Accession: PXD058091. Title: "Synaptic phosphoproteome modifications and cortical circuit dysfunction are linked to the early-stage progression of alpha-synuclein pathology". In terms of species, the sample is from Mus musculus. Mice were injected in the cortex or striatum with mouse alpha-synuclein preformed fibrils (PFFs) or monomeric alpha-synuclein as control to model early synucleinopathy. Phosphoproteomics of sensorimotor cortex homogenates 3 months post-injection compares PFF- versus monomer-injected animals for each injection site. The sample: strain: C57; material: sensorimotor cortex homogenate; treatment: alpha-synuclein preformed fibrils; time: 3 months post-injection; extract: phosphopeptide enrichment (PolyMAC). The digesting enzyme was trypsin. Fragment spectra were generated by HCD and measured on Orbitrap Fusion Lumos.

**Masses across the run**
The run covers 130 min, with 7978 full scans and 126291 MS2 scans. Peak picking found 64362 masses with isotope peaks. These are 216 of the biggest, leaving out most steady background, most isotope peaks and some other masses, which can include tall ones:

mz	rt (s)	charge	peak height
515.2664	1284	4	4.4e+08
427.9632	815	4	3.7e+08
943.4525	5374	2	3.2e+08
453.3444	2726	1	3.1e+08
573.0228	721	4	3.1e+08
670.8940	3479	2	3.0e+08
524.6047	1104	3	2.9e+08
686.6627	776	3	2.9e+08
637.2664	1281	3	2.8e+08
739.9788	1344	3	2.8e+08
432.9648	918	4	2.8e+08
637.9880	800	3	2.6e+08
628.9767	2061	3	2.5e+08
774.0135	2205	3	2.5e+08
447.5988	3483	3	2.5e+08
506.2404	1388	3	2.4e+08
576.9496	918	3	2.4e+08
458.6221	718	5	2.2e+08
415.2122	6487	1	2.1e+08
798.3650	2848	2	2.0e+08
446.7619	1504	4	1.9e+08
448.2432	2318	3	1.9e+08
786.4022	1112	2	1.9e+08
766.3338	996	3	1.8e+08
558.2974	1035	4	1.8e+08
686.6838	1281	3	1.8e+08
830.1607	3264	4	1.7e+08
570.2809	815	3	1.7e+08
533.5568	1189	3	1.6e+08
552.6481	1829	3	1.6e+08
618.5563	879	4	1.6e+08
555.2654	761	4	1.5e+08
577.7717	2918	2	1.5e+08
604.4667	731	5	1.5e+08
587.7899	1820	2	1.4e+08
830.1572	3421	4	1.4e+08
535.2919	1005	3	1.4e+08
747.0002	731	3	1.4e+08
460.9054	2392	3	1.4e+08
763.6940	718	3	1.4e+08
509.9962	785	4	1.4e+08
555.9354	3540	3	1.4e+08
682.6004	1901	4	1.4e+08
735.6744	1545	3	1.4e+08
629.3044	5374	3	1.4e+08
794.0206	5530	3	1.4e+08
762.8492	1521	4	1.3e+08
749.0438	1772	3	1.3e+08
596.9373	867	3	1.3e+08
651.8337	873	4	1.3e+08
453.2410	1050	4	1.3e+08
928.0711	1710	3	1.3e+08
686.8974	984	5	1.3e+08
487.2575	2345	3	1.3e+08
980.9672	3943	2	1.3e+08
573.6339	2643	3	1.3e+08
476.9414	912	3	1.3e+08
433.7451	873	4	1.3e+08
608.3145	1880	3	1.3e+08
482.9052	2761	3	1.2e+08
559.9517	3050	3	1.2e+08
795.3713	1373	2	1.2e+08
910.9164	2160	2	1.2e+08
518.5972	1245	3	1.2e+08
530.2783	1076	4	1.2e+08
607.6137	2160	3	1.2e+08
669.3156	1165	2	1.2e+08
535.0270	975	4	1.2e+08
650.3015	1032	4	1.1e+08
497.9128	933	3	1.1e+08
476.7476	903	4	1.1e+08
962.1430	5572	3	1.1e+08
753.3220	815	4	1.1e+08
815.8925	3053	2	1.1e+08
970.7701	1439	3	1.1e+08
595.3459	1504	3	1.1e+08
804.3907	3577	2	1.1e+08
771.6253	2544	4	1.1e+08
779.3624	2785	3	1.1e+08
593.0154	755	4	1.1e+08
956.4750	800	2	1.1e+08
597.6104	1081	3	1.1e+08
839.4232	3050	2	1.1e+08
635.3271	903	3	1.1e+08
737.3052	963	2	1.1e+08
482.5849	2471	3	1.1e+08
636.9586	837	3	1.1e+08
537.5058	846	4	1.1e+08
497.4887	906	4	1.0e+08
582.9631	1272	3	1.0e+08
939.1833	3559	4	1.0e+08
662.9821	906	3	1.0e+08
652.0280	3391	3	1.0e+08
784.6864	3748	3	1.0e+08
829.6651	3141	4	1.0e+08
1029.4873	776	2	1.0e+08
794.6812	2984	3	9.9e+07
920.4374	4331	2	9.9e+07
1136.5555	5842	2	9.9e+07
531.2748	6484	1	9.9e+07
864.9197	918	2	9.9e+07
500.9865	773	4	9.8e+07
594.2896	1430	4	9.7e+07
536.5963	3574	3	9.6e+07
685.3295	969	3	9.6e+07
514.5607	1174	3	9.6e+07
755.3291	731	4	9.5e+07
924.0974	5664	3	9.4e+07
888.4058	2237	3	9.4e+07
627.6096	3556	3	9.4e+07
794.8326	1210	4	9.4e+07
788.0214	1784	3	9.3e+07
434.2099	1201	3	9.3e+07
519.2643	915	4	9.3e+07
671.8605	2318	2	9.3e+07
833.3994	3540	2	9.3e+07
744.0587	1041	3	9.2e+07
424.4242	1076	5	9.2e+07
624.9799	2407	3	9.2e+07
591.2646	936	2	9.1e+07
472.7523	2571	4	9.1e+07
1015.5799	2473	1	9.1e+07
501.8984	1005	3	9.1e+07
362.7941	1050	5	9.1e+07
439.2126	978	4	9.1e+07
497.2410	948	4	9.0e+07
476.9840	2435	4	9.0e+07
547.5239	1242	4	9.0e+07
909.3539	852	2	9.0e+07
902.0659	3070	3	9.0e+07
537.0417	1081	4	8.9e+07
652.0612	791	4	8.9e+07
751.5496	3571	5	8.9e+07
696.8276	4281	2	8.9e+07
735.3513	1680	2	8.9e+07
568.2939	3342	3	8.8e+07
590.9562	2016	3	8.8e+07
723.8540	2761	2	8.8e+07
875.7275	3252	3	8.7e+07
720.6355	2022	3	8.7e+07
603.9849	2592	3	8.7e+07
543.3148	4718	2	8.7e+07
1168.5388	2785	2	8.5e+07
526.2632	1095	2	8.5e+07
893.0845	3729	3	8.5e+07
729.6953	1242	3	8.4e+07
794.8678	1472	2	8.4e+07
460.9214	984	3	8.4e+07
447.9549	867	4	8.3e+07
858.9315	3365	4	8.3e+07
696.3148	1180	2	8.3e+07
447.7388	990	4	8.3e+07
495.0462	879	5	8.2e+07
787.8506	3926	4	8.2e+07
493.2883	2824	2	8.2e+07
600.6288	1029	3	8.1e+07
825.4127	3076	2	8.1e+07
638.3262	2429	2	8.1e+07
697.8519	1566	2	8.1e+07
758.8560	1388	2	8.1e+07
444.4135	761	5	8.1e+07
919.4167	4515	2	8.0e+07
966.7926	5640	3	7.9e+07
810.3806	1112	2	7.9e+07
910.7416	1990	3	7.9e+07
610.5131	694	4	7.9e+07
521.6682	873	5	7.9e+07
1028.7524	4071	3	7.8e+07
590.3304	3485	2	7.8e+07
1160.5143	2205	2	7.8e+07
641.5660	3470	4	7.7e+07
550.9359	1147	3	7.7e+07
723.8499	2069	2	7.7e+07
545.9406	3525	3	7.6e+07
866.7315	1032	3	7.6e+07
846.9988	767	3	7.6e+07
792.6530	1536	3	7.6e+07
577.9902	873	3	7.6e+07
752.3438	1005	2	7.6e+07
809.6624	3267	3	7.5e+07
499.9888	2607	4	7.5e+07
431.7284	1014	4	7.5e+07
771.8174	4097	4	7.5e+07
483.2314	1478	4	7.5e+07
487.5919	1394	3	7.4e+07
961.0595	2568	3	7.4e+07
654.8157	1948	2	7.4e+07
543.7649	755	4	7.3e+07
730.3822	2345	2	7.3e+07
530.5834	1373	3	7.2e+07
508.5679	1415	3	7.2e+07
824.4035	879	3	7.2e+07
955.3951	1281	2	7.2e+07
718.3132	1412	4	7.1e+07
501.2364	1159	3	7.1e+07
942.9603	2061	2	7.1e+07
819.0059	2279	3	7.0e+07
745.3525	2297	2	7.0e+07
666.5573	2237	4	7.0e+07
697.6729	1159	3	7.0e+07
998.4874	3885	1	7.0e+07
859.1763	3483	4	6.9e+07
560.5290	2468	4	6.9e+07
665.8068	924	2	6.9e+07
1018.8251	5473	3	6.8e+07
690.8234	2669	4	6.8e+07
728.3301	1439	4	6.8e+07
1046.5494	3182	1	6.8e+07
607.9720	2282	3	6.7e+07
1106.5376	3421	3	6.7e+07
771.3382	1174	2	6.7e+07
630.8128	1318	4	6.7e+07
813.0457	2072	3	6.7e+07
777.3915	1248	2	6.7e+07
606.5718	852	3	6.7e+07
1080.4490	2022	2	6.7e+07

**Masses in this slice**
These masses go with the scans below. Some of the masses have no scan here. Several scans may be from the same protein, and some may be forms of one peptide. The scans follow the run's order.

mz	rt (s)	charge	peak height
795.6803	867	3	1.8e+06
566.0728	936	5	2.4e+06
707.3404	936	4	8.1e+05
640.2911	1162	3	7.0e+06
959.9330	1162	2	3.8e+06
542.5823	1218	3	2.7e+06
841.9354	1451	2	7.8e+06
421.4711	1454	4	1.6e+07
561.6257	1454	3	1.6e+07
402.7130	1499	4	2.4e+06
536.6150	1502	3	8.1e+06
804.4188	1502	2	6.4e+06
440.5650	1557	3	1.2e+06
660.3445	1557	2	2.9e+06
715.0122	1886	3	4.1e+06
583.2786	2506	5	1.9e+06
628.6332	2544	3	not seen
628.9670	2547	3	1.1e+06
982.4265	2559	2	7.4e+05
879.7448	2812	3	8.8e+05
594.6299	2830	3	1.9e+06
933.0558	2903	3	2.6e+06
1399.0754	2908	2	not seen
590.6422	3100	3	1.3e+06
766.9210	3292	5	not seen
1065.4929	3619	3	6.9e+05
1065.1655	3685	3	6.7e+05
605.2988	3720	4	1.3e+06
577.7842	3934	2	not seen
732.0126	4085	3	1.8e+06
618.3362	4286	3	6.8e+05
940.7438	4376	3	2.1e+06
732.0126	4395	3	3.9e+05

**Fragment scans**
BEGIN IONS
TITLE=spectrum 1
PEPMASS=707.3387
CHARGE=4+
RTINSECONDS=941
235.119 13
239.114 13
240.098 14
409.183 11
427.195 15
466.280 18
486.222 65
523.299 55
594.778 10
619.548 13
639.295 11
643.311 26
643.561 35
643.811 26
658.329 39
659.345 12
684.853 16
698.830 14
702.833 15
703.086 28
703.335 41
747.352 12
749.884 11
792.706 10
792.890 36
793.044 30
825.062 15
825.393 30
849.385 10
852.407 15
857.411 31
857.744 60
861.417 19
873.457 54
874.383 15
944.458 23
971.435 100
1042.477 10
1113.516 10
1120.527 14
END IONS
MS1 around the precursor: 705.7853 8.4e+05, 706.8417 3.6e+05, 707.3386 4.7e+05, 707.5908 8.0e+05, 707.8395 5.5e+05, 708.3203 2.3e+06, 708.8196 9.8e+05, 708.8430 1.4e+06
Best match: QQPPHSSSQQHSETQGPEFSRPPPR, probability 90%
Source protein: Ubiquinone biosynthesis protein COQ9, mitochondrial (Coq9, Q8K1Z0)
Peaks accounted for:
y4 466.28
y12^2 684.85
y14^2 792.89
y15^2 861.42
y21^3 792.71
y22^3 825.06
y23^3 857.41
y23^4 643.31
b8 849.39
b23^3 852.41
b2-H2O 239.11
b2-NH3 240.10
precursor-H2O^4 702.83
precursor-NH3^4 703.09
int. PHSS 409.18
y23^4+i 643.56
y23^4+2i 643.81
precursor-NH3^4+i 703.34
y22^3+i 825.39
y23^3+i 857.74

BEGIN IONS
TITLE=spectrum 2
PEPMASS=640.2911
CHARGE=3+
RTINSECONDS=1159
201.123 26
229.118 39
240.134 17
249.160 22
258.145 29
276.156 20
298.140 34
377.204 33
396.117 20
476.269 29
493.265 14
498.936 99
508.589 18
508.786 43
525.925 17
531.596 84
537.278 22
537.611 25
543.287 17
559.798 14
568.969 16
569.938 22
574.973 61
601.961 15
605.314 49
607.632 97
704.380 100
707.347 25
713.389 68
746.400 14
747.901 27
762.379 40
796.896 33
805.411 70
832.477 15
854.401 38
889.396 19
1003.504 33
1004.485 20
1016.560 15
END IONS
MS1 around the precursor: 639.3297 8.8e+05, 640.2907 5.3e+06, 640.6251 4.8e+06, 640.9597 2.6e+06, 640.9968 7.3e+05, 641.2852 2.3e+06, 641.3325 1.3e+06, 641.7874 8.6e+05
Best match: LDS(ph)PSRS(ph)PSKVEVTEK, probability 90%; LDS(ph)PS(ph)RSPSKVEVTEK, probability 5%
Positional isomers that this scan does not fully resolve.
Source protein: Phospholipid transfer protein C2CD2L (C2cd2l, Q80X80)
Peaks accounted for, assuming the first:
y2 276.16
y3 377.20
y4 476.27
y5 605.31
y6 704.38
y7 832.48
y9 1016.56
y9^2 508.79
y13^2 762.38
y13^3 508.59
b2 229.12
b3 396.12
y2-H2O 258.15
y13-H3PO4^2 713.39
y14-H3PO4^2 796.90
y15-H3PO4^2 854.40
b3-H3PO4 298.14
a2 201.12
precursor-H3PO4^3 607.63

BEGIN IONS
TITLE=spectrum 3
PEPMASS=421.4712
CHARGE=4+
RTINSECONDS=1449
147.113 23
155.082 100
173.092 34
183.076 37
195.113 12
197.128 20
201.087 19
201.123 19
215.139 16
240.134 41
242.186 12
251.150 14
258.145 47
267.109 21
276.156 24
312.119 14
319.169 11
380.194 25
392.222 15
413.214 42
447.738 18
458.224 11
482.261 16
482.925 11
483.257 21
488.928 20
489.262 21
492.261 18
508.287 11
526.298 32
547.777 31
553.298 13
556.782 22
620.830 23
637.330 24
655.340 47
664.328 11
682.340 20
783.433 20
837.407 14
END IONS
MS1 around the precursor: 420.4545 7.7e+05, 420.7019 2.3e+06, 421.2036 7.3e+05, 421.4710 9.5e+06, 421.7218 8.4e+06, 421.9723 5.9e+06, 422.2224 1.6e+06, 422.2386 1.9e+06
Best match: EAELKEAEKELHEK, probability 99%
Source protein: Septin-11 (Septin11, Q8C1B7) (or a close relative)
Peaks accounted for:
y1 147.11
y2 276.16
y3 413.21
y4 526.30
y5 655.34
y6 783.43
y6^2 392.22
y8^2 492.26
y9^2 556.78
y10^2 620.83
b2 201.09
y2-H2O 258.15
y4-H2O 508.29
y5-H2O 637.33
y5-H2O^2 319.17
y7-H2O^2 447.74
y8-H2O^2 483.26
y9-H2O^2 547.78
b2-H2O 183.08
b3-H2O 312.12
b5-H2O 553.30
b6-H2O 682.34
a2 173.09
int. LK 242.19
int. LH 251.15
int. HE 267.11
int. ELH 380.19
int. KEAE 458.22

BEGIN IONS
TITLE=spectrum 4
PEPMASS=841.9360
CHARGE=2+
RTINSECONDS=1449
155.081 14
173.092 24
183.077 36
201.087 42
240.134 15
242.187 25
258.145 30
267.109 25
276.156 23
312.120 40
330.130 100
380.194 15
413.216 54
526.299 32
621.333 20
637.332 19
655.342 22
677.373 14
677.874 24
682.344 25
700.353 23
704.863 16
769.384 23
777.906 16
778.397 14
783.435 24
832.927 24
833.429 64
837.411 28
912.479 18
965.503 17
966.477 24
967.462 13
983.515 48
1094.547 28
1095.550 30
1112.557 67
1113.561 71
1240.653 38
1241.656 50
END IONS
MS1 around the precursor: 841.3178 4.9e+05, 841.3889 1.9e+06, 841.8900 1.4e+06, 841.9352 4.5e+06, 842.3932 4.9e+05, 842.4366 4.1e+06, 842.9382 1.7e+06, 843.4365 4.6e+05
The same neutral mass as scan 3, in a different charge state and at about the same time. Recurring here: scan 3's b2, y2, y3, y4, y5 and y6.
Best match: EAELKEAEKELHEK, probability 99%
Source protein: Septin-11 (Septin11, Q8C1B7) (or a close relative)
Peaks accounted for:
y2 276.16
y3 413.22
y4 526.30
y5 655.34
y6 783.44
y7 912.48
y8 983.52
y9 1112.56
y10 1240.65
y11^2 677.37
b2 201.09
b3 330.13
b6 700.35
y2-H2O 258.15
y5-H2O 637.33
y8-H2O 965.50
y9-H2O 1094.55
b2-H2O 183.08
b3-H2O 312.12
b6-H2O 682.34
a2 173.09
precursor-H2O^2 832.93
precursor-NH3^2 833.43
int. LK 242.19
int. HE 267.11
int. ELH 380.19
y9-H2O+i 1095.55
y9+i 1113.56
y10+i 1241.66

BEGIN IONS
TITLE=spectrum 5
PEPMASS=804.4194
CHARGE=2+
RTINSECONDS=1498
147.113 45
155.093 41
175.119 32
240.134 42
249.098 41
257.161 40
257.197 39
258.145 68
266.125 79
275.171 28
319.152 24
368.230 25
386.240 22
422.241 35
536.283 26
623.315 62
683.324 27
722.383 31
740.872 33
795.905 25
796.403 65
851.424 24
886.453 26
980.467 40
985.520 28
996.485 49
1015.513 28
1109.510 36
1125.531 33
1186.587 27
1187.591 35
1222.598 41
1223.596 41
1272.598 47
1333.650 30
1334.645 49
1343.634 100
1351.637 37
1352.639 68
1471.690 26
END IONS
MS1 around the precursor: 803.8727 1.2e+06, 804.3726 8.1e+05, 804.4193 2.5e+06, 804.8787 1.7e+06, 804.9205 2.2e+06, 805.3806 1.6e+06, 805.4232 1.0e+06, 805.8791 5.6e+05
Best match: KKELEEEVSNFQK, probability 99%
Source protein: Septin-11 (Septin11, Q8C1B7)
Peaks accounted for:
y1 147.11
y2 275.17
y3 422.24
y4 536.28
y5 623.32
y6 722.38
y7 851.42
y8 980.47
y9 1109.51
y10 1222.60
y11 1351.64
b2 257.20
b3 386.24
b7 886.45
b8 985.52
b10 1186.59
y2-H2O 257.16
y2-NH3 258.15
b3-H2O 368.23
precursor-NH3^2 795.91
b10+i 1187.59
y10+i 1223.60
Apparently also in the isolation window: HQAFEAELHANADR/2 at m/z 804.88, with y1 175.12, b2 266.13, y6 683.32, y7 796.40, y9 996.49, y10 1125.53, y11 1272.60, y12 1343.63, y13 1471.69

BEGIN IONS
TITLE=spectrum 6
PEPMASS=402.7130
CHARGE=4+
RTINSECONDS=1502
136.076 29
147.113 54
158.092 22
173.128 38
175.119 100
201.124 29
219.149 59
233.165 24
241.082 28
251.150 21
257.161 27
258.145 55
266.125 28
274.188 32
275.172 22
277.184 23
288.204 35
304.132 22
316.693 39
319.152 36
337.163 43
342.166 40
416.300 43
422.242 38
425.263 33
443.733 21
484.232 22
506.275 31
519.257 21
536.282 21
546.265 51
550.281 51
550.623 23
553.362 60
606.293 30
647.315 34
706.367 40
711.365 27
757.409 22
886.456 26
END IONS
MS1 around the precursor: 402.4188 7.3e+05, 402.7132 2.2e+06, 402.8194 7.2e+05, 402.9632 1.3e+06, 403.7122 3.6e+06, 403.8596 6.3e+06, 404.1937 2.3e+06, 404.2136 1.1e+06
The same neutral mass as scan 5, in a different charge state and at about the same time. Shared peaks include scan 5's b7, y1, y2, y3 and y4.
Best match: KKELEEEVSNFQK, probability 99%
Source protein: Septin-11 (Septin11, Q8C1B7)
Peaks accounted for:
y1 147.11
y2 275.17
y3 422.24
y4 536.28
b6 757.41
b7 886.46
b7^2 443.73
y2-H2O 257.16
y2-NH3 258.15
y4-NH3 519.26
y5-NH3 606.29

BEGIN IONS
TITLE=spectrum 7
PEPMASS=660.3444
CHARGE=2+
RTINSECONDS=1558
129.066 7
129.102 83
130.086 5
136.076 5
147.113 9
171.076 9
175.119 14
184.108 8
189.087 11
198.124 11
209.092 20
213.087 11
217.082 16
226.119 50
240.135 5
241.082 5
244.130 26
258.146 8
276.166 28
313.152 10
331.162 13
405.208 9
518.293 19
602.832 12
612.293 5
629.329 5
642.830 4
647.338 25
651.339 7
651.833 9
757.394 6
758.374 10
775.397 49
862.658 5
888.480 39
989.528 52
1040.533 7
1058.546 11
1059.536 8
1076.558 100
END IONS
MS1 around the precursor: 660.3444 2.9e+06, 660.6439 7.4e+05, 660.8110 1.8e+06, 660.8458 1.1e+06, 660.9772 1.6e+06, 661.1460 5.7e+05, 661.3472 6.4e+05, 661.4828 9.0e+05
Best match: DKSTLQEIETR, probability 99%
Source protein: Ephexin-1 (Ngef, Q8CHT1)
Peaks accounted for:
y1 175.12
y2 276.17
y3 405.21
y4 518.29
y5 647.34
y6 775.40
y7 888.48
y8 989.53
y9 1076.56
y10^2 602.83
b2 244.13
b3 331.16
y5-H2O 629.33
y6-NH3 758.37
y9-H2O 1058.55
y9-NH3 1059.54
b2-H2O 226.12
b3-H2O 313.15
precursor-H2O^2 651.34
precursor-NH3^2 651.83
int. ST-H2O 171.08
int. ST 189.09

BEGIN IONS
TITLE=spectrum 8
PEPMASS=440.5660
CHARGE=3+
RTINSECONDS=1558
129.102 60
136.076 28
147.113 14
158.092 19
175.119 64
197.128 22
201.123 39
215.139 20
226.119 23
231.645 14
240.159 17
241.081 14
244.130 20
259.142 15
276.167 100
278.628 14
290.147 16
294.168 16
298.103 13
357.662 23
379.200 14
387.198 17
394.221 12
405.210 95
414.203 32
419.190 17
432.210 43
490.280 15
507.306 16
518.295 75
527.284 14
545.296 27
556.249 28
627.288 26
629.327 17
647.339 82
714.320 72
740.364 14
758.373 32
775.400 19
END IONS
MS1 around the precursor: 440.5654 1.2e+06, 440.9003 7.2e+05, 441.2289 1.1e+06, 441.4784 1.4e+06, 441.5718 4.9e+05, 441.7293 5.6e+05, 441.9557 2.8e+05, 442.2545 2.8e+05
The same neutral mass as scan 7, at another charge and at about the same time. Recurring here: scan 7's b2, y1, y2, y3, y4, y5 and y6.
Best match: DKSTLQEIETR, probability 99%
Source protein: Ephexin-1 (Ngef, Q8CHT1)
Peaks accounted for:
y1 175.12
y2 276.17
y3 405.21
y4 518.30
y5 647.34
y6 775.40
b2 244.13
b4 432.21
b5 545.30
y1-NH3 158.09
y2-NH3 259.14
y3-H2O 387.20
y5-H2O 629.33
y6-NH3 758.37
y6-H2O^2 379.20
b2-H2O 226.12
b4-H2O 414.20
b5-H2O 527.28
int. TL-H2O 197.13
int. TL 215.14
Apparently also in the isolation window: KHQLLEADISAHEDR/4 at m/z 441.23, with y2 290.15, b3 394.22, y3 419.19, b4 507.31, y4 556.25, y5 627.29, y6 714.32

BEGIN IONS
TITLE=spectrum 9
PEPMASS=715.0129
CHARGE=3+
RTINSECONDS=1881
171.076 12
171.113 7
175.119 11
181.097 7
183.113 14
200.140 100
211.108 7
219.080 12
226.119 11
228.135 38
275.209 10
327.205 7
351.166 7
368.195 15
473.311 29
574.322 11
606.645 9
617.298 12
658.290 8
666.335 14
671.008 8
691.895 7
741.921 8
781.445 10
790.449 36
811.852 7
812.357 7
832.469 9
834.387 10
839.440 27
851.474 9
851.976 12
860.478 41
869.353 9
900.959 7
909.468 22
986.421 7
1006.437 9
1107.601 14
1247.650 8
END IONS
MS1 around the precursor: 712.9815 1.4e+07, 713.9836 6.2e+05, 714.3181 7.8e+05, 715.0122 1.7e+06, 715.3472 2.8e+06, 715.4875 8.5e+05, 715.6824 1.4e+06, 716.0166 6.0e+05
Best match: NLGT(ph)PTSSTPRPSIT(ph)PTKK, probability 40%; NLGT(ph)PTSSTPRPS(ph)ITPTKK, probability 15%; NLGT(ph)PTS(ph)STPRPSITPTKK, probability 10%; NLGT(ph)PTSST(ph)PRPSITPTKK, probability 10%; anything else, probability 25%
Positional isomers that this scan does not fully resolve.
Source protein: Phospholipid transfer protein C2CD2L (C2cd2l, Q80X80), if the peptide is right
Peaks accounted for, assuming the first:
y2 275.21
y4 473.31
y9 1107.60
y15^2 839.44
b2 228.14
y14-H3PO4^2 741.92
y15-H3PO4^2 790.45
y17-H3PO4^2 909.47
b2-NH3 211.11
b4-H3PO4 368.20
a2 200.14
int. LG 171.11
int. PTK 327.21

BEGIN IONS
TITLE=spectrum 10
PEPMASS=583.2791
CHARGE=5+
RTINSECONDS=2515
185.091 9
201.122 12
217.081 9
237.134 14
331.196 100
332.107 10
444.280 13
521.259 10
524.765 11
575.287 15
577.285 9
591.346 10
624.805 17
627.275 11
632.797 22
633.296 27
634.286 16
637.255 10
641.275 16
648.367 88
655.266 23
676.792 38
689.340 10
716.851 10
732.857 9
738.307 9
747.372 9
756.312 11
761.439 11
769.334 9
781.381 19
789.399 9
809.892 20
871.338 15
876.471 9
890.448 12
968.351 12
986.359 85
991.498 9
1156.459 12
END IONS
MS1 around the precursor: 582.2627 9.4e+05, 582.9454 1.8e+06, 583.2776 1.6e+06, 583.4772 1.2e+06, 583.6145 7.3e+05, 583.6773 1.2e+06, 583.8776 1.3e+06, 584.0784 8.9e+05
Best match: KDNGEFSHHDLAPSLDTGTTEEDRLK, probability 90%
Source protein: Nuclear pore complex protein Nup107 (Nup107, Q8BH74)
Peaks accounted for:
y6 789.40
y7 890.45
y8 991.50
y9^2 524.77
y10^2 575.29
y11^2 632.80
y12^2 689.34
y13^2 732.86
y14^2 781.38
y14^3 521.26
y11^2+i 633.30

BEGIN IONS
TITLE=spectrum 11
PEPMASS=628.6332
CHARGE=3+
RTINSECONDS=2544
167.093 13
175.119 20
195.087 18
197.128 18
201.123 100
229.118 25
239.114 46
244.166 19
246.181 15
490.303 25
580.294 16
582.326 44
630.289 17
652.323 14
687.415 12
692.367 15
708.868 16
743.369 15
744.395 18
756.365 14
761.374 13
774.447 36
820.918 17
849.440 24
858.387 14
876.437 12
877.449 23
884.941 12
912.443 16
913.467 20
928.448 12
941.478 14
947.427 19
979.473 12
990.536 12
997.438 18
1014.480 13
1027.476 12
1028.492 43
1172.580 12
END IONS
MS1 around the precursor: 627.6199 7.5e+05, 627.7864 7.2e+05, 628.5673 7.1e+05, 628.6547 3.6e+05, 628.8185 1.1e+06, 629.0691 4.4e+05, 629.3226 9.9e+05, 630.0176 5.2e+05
Best match: DLDGSYDQLTGHPPGPSK, probability 90%
Source protein: Kv channel-interacting protein 2 (Kcnip2, Q3YAB3)
Peaks accounted for:
y6 582.33
y9 877.45
y10 990.54
y17^2 884.94
b2 229.12
a2 201.12

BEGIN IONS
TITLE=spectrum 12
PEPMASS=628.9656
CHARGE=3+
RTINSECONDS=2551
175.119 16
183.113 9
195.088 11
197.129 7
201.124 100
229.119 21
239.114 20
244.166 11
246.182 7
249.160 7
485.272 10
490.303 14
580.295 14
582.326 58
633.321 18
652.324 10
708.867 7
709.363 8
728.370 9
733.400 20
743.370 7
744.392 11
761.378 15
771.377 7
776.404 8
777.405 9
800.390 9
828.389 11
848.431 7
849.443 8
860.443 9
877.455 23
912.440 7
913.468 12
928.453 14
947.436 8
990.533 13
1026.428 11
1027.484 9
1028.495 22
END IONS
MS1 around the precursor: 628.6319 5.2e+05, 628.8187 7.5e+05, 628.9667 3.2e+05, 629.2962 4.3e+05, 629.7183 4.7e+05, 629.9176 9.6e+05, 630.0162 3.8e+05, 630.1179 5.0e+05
Best match: DLDGSYDQLTGHPPGPSK selected as M+1, probability 90%
Source protein: Kv channel-interacting protein 2 (Kcnip2, Q3YAB3)
Peaks accounted for:
y5 485.27
y6 582.33
y8 776.40
y9 877.46
y10 990.53
y16^2 828.39
b2 229.12
a2 201.12
int. GH 195.09
y8+i 777.41

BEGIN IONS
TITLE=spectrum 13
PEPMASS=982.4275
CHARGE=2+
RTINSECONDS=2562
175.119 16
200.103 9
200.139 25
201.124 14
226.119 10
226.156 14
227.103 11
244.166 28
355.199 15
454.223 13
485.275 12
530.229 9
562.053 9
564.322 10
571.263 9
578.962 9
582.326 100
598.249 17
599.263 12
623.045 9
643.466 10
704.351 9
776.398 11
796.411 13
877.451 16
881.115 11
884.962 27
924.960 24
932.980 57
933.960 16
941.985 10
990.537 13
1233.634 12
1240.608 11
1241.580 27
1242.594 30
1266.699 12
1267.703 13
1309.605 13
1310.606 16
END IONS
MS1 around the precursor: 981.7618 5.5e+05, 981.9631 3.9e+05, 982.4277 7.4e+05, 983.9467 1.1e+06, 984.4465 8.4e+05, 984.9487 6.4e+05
Against scan 11, the neutral mass is about 79.96 Da heavier. Shared peaks include that scan's y6, y9 and y10.
Best match: DLDGSY(ph)DQLTGHPPGPSK, probability 50%; DLDGS(ph)YDQLTGHPPGPSK, probability 35%
Positional isomers that this scan does not fully resolve.
Source protein: Kv channel-interacting protein 2 (Kcnip2, Q3YAB3)
Peaks accounted for, assuming the first:
y5 485.28
y6 582.33
y8 776.40
y9 877.45
y10 990.54
y12 1233.63
y6-H2O 564.32
a2 201.12

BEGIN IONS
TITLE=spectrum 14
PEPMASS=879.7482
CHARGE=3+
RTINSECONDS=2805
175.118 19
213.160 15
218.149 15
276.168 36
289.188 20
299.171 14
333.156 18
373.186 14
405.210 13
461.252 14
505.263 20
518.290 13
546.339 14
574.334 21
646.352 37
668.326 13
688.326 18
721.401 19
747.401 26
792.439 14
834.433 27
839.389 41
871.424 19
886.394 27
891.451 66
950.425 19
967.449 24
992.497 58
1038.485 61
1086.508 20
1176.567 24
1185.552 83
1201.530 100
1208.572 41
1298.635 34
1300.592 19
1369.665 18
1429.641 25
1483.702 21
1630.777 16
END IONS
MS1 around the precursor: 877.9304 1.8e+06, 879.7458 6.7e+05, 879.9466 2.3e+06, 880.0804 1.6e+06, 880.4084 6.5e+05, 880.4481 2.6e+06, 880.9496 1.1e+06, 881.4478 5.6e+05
Best match: SDISERPSVDDVESETGSTGALETR, probability 99%
Source protein: Phospholipid transfer protein C2CD2L (C2cd2l, Q80X80)
Peaks accounted for:
y1 175.12
y2 276.17
y3 405.21
y4 518.29
y6 646.35
y7 747.40
y8 834.43
y9 891.45
y10 992.50
y12 1208.57
b6 688.33
b10 1086.51
b11 1201.53
b12 1300.59
b13 1429.64
Apparently also in the isolation window: KFNALFAQGNYSEAAK/2 at m/z 879.95, with y2 218.15, y3 289.19, b4 461.25, y5 505.26, b5 574.33, y6 668.33, b6 721.40, b7 792.44, y8 839.39, y9 967.45, y10 1038.49, y11 1185.55, y12 1298.64, y13 1369.67, y15 1630.78

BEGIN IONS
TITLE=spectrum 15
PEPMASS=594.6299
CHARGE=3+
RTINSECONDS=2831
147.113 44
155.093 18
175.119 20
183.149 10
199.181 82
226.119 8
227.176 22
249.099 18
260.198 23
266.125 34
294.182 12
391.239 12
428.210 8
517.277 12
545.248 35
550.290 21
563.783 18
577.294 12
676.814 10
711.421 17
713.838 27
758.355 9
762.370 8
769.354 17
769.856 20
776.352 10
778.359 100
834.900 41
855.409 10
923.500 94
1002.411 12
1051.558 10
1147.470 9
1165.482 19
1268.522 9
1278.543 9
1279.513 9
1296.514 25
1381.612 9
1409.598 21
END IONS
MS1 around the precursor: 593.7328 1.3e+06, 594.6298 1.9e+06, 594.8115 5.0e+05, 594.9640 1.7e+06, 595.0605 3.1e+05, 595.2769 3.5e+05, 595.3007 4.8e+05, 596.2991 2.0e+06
Best match: LLENADDREATYMLK, probability 99%
Source protein: Ephexin-1 (Ngef, Q8CHT1)
Peaks accounted for:
y1 147.11
y2 260.20
y3 391.24
y9^2 563.78
y12^2 713.84
y13^2 778.36
y14^2 834.90
b2 227.18
y13-H2O^2 769.35
a2 199.18
y13-H2O^2+i 769.86

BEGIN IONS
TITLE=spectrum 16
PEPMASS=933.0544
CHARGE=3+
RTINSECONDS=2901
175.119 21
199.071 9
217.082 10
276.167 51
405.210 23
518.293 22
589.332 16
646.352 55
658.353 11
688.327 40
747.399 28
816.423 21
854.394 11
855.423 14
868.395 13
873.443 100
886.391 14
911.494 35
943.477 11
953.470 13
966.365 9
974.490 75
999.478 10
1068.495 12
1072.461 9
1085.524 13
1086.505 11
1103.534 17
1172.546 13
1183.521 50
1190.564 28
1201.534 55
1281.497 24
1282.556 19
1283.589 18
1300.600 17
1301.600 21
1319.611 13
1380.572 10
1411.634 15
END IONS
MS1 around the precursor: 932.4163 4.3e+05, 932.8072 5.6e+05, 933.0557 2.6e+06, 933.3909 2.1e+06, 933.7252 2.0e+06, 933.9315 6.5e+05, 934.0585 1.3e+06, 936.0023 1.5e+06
Against scan 14, this peptide measures about 159.92 Da heavier. The peaks in common include that scan's b6, y1, y2, y3, y4, y6 and y7.
Best match: SDISERPS(ph)VDDVESETGS(ph)TGALETR, probability 65%; S(ph)DISERPSVDDVESETGS(ph)TGALETR, probability 25%; SDIS(ph)ERPSVDDVESETGS(ph)TGALETR, probability 5%
Positional isomers that this scan does not fully resolve.
Source protein: Phospholipid transfer protein C2CD2L (C2cd2l, Q80X80)
Peaks accounted for, assuming the first:
y1 175.12
y2 276.17
y3 405.21
y4 518.29
y5 589.33
y6 646.35
y7 747.40
y10 1072.46
b6 688.33
b11 1281.50
b12 1380.57
y8-H3PO4 816.42
y9-H3PO4 873.44
y10-H3PO4 974.49
y11-H3PO4 1103.53
y12-H3PO4 1190.56
y13-H3PO4 1319.61
b8-H3PO4 854.39
b9-H3PO4 953.47
b10-H3PO4 1068.50
b11-H3PO4 1183.52
b13-H3PO4 1411.63
int. SE-H2O 199.07
int. SE 217.08

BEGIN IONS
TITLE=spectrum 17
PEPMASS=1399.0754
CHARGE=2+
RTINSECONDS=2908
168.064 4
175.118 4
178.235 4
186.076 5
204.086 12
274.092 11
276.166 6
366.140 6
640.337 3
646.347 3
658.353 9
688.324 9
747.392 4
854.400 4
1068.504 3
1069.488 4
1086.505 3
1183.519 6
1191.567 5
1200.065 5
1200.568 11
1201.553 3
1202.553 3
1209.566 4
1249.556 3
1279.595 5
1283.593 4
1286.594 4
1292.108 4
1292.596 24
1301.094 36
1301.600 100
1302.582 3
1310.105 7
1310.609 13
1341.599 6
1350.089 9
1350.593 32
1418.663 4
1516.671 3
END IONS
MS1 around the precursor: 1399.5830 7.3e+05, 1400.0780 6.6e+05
Best match: SDISERPS(ph)VDDVESETGS(ph)TGALETR, probability 25%; SDISERPS(ph)VDDVES(ph)ETGSTGALETR, probability 20%; SDISERPS(ph)VDDVESET(ph)GSTGALETR, probability 15%; S(ph)DISERPSVDDVESETGS(ph)TGALETR, probability 5%; anything else, probability 35%
Positional isomers that this scan does not fully resolve.
Source protein: Phospholipid transfer protein C2CD2L (C2cd2l, Q80X80), if the peptide is right
Peaks accounted for, assuming the first:
y1 175.12
y2 276.17
y6 646.35
y7 747.39
y14 1516.67
b6 688.32
y14-H3PO4 1418.66
b8-H3PO4 854.40
b10-H3PO4 1068.50
b11-H3PO4 1183.52
precursor-H3PO4^2 1350.09

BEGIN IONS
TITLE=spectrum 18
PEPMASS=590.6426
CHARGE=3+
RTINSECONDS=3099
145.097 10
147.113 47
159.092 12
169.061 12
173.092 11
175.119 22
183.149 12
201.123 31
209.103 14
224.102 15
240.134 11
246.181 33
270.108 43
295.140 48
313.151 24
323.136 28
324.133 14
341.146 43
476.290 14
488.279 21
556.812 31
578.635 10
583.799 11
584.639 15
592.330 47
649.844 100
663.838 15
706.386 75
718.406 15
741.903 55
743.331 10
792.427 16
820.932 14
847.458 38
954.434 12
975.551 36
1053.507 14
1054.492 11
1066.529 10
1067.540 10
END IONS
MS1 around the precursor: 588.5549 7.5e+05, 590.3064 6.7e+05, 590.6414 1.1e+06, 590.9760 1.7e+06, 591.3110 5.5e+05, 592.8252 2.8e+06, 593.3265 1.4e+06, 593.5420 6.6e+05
Best match: EGTALDAHKELEMVVK, probability 99%
Source protein: Ephexin-1 (Ngef, Q8CHT1)
Peaks accounted for:
y1 147.11
y2 246.18
y4 476.29
y6 718.41
y7 847.46
y8 975.55
y8^2 488.28
y9^2 556.81
y10^2 592.33
y11^2 649.84
y12^2 706.39
y13^2 741.90
y14^2 792.43
y15^2 820.93
b2-H2O 169.06
b3-H2O 270.11
b4-H2O 341.15
precursor-H2O^3 584.64
int. TA-CO 145.10
int. TA 173.09
int. AH 209.10
int. DAH 324.13

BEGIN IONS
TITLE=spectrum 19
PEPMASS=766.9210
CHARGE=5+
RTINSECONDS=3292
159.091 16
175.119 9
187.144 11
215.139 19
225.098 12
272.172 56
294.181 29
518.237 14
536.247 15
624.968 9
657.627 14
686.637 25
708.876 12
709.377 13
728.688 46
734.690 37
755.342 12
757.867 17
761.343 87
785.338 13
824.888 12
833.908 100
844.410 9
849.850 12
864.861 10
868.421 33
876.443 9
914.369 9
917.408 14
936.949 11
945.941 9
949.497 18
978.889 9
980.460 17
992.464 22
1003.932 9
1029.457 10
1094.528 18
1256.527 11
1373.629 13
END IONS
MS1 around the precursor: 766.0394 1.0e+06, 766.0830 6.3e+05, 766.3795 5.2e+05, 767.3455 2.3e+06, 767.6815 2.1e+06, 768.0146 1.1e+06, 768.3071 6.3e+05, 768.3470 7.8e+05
Best match: HSSVQGREN(deam)GEEEEEEEAEFGEEDLFHQQGDPR, probability 45%; anything else, probability 55%
Source protein: Lamin-B2 (Lmnb2, P21619), if the peptide is right
Peaks accounted for:
y1 175.12
y2 272.17
b2 225.10
b15^2 849.85
b16^2 914.37
b17^2 978.89
y13-H2O^2 755.34
b10-H2O^2 518.24

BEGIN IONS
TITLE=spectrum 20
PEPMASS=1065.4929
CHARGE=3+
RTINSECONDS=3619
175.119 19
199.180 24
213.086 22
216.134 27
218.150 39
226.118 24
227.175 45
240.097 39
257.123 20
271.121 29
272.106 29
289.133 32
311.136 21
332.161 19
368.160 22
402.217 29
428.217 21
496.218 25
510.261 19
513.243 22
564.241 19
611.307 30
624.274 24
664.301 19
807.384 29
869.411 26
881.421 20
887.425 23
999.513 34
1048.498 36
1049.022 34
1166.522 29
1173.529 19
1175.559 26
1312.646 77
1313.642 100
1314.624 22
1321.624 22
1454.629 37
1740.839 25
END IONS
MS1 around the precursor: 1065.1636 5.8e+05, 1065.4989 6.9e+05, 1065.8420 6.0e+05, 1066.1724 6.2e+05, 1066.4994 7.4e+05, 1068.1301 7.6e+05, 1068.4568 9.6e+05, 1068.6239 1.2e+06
Best match: C(cam)KLEEMGFKDTDPDSKPFSLQ(deam)ETYEAK, probability 45%; C(cam)KLEEMGFKDTDPDSKPFSLQETYEAK selected as M+1, probability 25%; anything else, probability 30%
A deamidated peptide is hard to tell from a heavier isotope of the unmodified one.
Source protein: Septin-11 (Septin11, Q8C1B7) (or a close relative), if the peptide is right
Peaks accounted for, assuming the first:
y2 218.15
y4 510.26
y5 611.31
y11 1313.64
y15 1740.84
b2 289.13
b3 402.22
b12 1454.63
b2-H2O 271.12
b2-NH3 272.11
b4-H2O 513.24
int. PFS 332.16
int. PDSK 428.22

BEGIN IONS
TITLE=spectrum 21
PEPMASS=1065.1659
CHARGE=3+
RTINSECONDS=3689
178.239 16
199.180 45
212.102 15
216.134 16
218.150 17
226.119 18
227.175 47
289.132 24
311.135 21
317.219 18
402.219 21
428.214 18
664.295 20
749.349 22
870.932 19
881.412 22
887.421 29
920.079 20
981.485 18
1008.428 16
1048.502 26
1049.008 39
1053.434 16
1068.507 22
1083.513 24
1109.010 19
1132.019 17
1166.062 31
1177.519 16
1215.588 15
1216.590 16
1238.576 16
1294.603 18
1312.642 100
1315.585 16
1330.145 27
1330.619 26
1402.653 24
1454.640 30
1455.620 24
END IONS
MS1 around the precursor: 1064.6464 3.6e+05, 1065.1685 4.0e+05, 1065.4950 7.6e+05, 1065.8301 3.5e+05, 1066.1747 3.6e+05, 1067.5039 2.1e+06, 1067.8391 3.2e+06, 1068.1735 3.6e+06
Best match: C(cam)KLEEMGFKDTDPDSKPFSLQETYEAK, probability 90%
Source protein: Septin-11 (Septin11, Q8C1B7) (or a close relative)
Peaks accounted for:
y2 218.15
y8 981.49
y9 1068.51
y10 1215.59
y11 1312.64
b2 289.13
b3 402.22
b12 1454.64
int. PDSK 428.21
y10+i 1216.59

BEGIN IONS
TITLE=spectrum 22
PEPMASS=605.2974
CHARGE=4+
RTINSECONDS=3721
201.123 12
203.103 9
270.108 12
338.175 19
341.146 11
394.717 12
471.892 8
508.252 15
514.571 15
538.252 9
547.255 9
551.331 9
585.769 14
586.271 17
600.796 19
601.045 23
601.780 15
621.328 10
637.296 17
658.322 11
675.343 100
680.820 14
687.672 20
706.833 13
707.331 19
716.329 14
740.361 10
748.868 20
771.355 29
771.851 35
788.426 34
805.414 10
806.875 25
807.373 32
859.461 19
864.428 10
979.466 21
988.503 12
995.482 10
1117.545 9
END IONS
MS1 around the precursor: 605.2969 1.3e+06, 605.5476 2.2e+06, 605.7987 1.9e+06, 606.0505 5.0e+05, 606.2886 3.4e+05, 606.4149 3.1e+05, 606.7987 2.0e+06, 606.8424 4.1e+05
Best match: QASAAENHIHELEEALAGERDK, probability 90%
Source protein: Lamin-B2 (Lmnb2, P21619)
Peaks accounted for:
y6 675.34
y6^2 338.18
y7 788.43
y7^2 394.72
y8 859.46
y9 988.50
y10 1117.55
y13^2 748.87
y14^2 805.41
y17^2 995.48
y18^3 687.67
y20^3 740.36
y6-NH3 658.32
b3-NH3 270.11
b4-NH3 341.15
b11-H2O^2 585.77
b13-H2O^2 706.83
b13-NH3^2 707.33
b14-H2O^2 771.36
b14-NH3^2 771.85
b15-H2O^2 806.88
precursor-H2O^4 600.80
precursor-NH3^4 601.05
b11-H2O^2+i 586.27
b15-H2O^2+i 807.37

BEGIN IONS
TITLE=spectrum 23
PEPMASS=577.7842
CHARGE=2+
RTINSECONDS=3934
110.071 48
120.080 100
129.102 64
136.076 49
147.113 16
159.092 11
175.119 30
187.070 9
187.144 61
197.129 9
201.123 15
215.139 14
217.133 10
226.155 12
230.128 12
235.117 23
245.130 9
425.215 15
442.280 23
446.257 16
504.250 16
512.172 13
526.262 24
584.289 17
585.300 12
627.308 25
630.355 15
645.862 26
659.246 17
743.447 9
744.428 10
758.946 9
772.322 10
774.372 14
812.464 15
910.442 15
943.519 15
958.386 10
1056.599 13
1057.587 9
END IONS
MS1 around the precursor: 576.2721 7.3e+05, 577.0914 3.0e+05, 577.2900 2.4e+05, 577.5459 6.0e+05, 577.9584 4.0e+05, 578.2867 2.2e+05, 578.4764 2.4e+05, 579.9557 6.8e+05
Best match: FPS(ph)LTSPGLR, probability 99%
Source protein: NHS-like protein 2 (Nhsl2, B1AXH1)
Peaks accounted for:
y1 175.12
y4 442.28
y6 630.36
y7 743.45
y8 910.44
y9^2 504.25
b2 245.13
y8-H3PO4 812.46
a2 217.13
imm(F) 120.08
Apparently also in the isolation window: DGSHDFIGEFTTSYR/3 at m/z 577.93, with y3 425.22, b5 512.17, y4 526.26, y5 627.31, b6 659.25

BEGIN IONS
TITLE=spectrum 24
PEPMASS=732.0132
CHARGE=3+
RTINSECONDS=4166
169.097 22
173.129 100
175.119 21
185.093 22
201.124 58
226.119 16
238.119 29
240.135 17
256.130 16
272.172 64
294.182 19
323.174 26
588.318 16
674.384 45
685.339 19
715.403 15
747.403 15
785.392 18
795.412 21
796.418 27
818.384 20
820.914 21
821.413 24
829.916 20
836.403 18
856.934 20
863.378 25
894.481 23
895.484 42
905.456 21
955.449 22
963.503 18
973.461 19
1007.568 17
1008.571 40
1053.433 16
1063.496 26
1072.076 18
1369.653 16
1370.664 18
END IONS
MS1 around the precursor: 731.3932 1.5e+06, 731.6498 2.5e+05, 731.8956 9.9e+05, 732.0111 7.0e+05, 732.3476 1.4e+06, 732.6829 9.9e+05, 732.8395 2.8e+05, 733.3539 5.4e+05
Best match: SLSPAATVTAELHYEQGS(ph)PR, probability 90%
Source protein: Phospholipid transfer protein C2CD2L (C2cd2l, Q80X80)
Peaks accounted for:
y1 175.12
y2 272.17
y8 1053.43
b2 201.12
y7-H3PO4 818.38
y8-H3PO4 955.45
y12-H3PO4 1369.65
y12-H3PO4^2 685.34
y14-H3PO4^2 785.39
y15-H3PO4^2 820.91
a2 173.13
int. SPA-H2O 238.12
int. PAA 240.14
int. SPA 256.13
y15-H3PO4^2+i 821.41
y12-H3PO4+i 1370.66

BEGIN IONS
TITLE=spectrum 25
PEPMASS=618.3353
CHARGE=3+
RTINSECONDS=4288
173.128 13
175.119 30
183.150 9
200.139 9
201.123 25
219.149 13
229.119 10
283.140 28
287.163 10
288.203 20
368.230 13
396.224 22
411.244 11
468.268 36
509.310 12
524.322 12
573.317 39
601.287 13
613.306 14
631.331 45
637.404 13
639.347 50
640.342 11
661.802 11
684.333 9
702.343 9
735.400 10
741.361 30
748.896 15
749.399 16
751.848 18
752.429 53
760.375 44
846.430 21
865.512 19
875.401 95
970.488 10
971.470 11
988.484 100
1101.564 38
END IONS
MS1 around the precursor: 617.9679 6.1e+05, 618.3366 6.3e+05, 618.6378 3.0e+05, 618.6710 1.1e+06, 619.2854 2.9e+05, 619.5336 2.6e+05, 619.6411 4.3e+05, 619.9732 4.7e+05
Best match: DLKPANILLDEYGHVR, probability 99%
Source protein: G protein-coupled receptor kinase 3 (Grk3, Q3UYH7)
Peaks accounted for:
y1 175.12
y3 411.24
y4 468.27
y5 631.33
y6 760.38
y7 875.40
y8 988.48
y9 1101.56
y13^2 748.90
b2 229.12
b6 639.35
b7 752.43
b8 865.51
b7-NH3 735.40
a2 201.12
int. PAN 283.14
int. PANI 396.22
int. PANIL 509.31
y13^2+i 749.40

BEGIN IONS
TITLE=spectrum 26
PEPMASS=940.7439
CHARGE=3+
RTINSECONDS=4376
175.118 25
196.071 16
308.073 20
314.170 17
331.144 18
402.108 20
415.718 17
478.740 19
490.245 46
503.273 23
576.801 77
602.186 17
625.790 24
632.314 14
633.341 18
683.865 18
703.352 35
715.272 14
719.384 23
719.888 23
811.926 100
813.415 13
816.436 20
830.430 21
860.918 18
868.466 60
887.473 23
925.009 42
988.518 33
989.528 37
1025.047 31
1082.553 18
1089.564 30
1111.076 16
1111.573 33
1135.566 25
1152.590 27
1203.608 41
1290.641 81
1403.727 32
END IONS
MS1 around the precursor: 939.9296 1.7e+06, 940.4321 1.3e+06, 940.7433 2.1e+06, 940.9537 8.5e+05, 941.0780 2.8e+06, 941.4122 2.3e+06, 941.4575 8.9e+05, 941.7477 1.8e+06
Best match: SS(ph)SC(cam)GDAELLGQATLPVGS(ph)PSRPMSR, probability 40%; S(ph)SSC(cam)GDAELLGQATLPVGS(ph)PSRPMSR, probability 30%; SSS(ph)C(cam)GDAELLGQATLPVGS(ph)PSRPMSR, probability 25%
Positional isomers that this scan does not fully resolve.
Source protein: Phospholipid transfer protein C2CD2L (C2cd2l, Q80X80)
Peaks accounted for, assuming the first:
y1 175.12
y4 490.25
y7 830.43
y7^2 415.72
y11^2 625.79
y16^2 860.92
y9-H3PO4^2 478.74
y11-H3PO4 1152.59
y11-H3PO4^2 576.80
y12-H3PO4^2 633.34
y13-H3PO4^2 683.87
y14-H3PO4^2 719.38
y16-H3PO4^2 811.93
y17-H3PO4^2 868.47
y18-H3PO4^2 925.01
y19-H3PO4^2 989.53
y20-H3PO4^2 1025.05
y21-H3PO4^2 1082.55
y22-H3PO4^2 1111.08
int. AEL 314.17
y14-H3PO4^2+i 719.89
y22-H3PO4^2+i 1111.57

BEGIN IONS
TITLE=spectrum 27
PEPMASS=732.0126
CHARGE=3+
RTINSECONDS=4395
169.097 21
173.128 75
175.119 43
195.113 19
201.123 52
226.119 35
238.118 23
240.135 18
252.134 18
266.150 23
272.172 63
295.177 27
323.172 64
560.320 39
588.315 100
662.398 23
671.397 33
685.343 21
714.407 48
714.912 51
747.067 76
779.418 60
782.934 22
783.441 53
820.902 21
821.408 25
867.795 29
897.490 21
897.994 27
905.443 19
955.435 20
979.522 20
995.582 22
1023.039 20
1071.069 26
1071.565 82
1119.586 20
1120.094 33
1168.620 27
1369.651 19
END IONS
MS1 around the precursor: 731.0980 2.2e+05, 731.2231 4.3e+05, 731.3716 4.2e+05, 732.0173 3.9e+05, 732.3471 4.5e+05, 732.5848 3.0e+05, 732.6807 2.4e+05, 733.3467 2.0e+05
The same precursor as scan 24, but 4 min later. The peaks in common include that scan's b2, y1 and y2.
Best match: SLSPAATVTAELHYEQGS(ph)PR, probability 90%
Source protein: Phospholipid transfer protein C2CD2L (C2cd2l, Q80X80)
Peaks accounted for:
y1 175.12
y2 272.17
b2 201.12
y8-H3PO4 955.44
y12-H3PO4 1369.65
y15-H3PO4^2 820.90
a2 173.13
int. PAA 240.14
y15-H3PO4^2+i 821.41

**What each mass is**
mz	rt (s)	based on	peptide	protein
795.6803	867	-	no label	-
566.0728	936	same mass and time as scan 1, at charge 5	QQPPHSSSQQHSETQGPEFSRPPPR	Coq9
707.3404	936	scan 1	QQPPHSSSQQHSETQGPEFSRPPPR	Coq9
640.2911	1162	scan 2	LDS(ph)PSRS(ph)PSKVEVTEK (site uncertain)	C2cd2l
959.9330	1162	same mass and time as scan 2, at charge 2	LDS(ph)PSRS(ph)PSKVEVTEK (site uncertain)	C2cd2l
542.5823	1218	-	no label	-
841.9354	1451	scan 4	EAELKEAEKELHEK	Septin11 (or a close relative)
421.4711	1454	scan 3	EAELKEAEKELHEK	Septin11 (or a close relative)
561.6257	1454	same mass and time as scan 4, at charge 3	EAELKEAEKELHEK	Septin11 (or a close relative)
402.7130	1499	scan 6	KKELEEEVSNFQK	Septin11
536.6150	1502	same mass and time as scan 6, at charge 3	KKELEEEVSNFQK	Septin11
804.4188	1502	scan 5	KKELEEEVSNFQK	Septin11
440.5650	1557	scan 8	DKSTLQEIETR	Ngef
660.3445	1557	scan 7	DKSTLQEIETR	Ngef
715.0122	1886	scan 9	NLGT(ph)PTSSTPRPSIT(ph)PTKK (only a guess)	C2cd2l, if the peptide is right
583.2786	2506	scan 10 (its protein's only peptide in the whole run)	KDNGEFSHHDLAPSLDTGTTEEDRLK	Nup107 (rests on one peptide)
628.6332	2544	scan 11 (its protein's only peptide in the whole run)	DLDGSYDQLTGHPPGPSK	Kcnip2 (rests on one peptide)
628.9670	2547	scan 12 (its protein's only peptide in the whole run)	DLDGSYDQLTGHPPGPSK selected as M+1	Kcnip2 (rests on one peptide)
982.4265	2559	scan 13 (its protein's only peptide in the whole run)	DLDGSY(ph)DQLTGHPPGPSK (site uncertain)	Kcnip2 (rests on one peptide)
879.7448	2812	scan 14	SDISERPSVDDVESETGSTGALETR	C2cd2l
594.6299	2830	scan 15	LLENADDREATYMLK	Ngef
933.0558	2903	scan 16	SDISERPS(ph)VDDVESETGS(ph)TGALETR (site uncertain)	C2cd2l
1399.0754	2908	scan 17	SDISERPS(ph)VDDVESETGS(ph)TGALETR (only a guess)	C2cd2l, if the peptide is right
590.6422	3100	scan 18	EGTALDAHKELEMVVK	Ngef
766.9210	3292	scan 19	HSSVQGREN(deam)GEEEEEEEAEFGEEDLFHQQGDPR (only a guess)	Lmnb2, if the peptide is right
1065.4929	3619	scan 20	C(cam)KLEEMGFKDTDPDSKPFSLQ(deam)ETYEAK (only a guess)	Septin11 (or a close relative), if the peptide is right
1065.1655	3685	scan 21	C(cam)KLEEMGFKDTDPDSKPFSLQETYEAK	Septin11 (or a close relative)
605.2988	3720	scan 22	QASAAENHIHELEEALAGERDK	Lmnb2
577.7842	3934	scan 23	FPS(ph)LTSPGLR	Nhsl2
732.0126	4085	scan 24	SLSPAATVTAELHYEQGS(ph)PR	C2cd2l
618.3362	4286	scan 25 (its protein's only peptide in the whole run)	DLKPANILLDEYGHVR	Grk3 (rests on one peptide)
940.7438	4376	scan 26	SS(ph)SC(cam)GDAELLGQATLPVGS(ph)PSRPMSR (site uncertain)	C2cd2l
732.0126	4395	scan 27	SLSPAATVTAELHYEQGS(ph)PR	C2cd2l

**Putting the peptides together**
- Scans 2, 14, 16, 24, 26 and 27: 4 peptides of Phospholipid transfer protein C2CD2L (C2cd2l, Q80X80). These scans cover residues 356-381, 394-413, 462-477 and 606-630 of its 706 residues. Scans 9 and 17 may belong here too.
- Scans 3, 4, 5, 6 and 21: 3 peptides of Septin-11 (Septin11, Q8C1B7). These scans cover residues 300-326, 353-366 and 385-397 of its 431 residues. 2 of the peptides could also come from a close relative. Scan 20 may belong here too.
- Scans 7, 8, 15 and 18: 3 peptides of Ephexin-1 (Ngef, Q8CHT1). These scans cover residues 182-192, 437-452 and 568-582 of its 710 residues.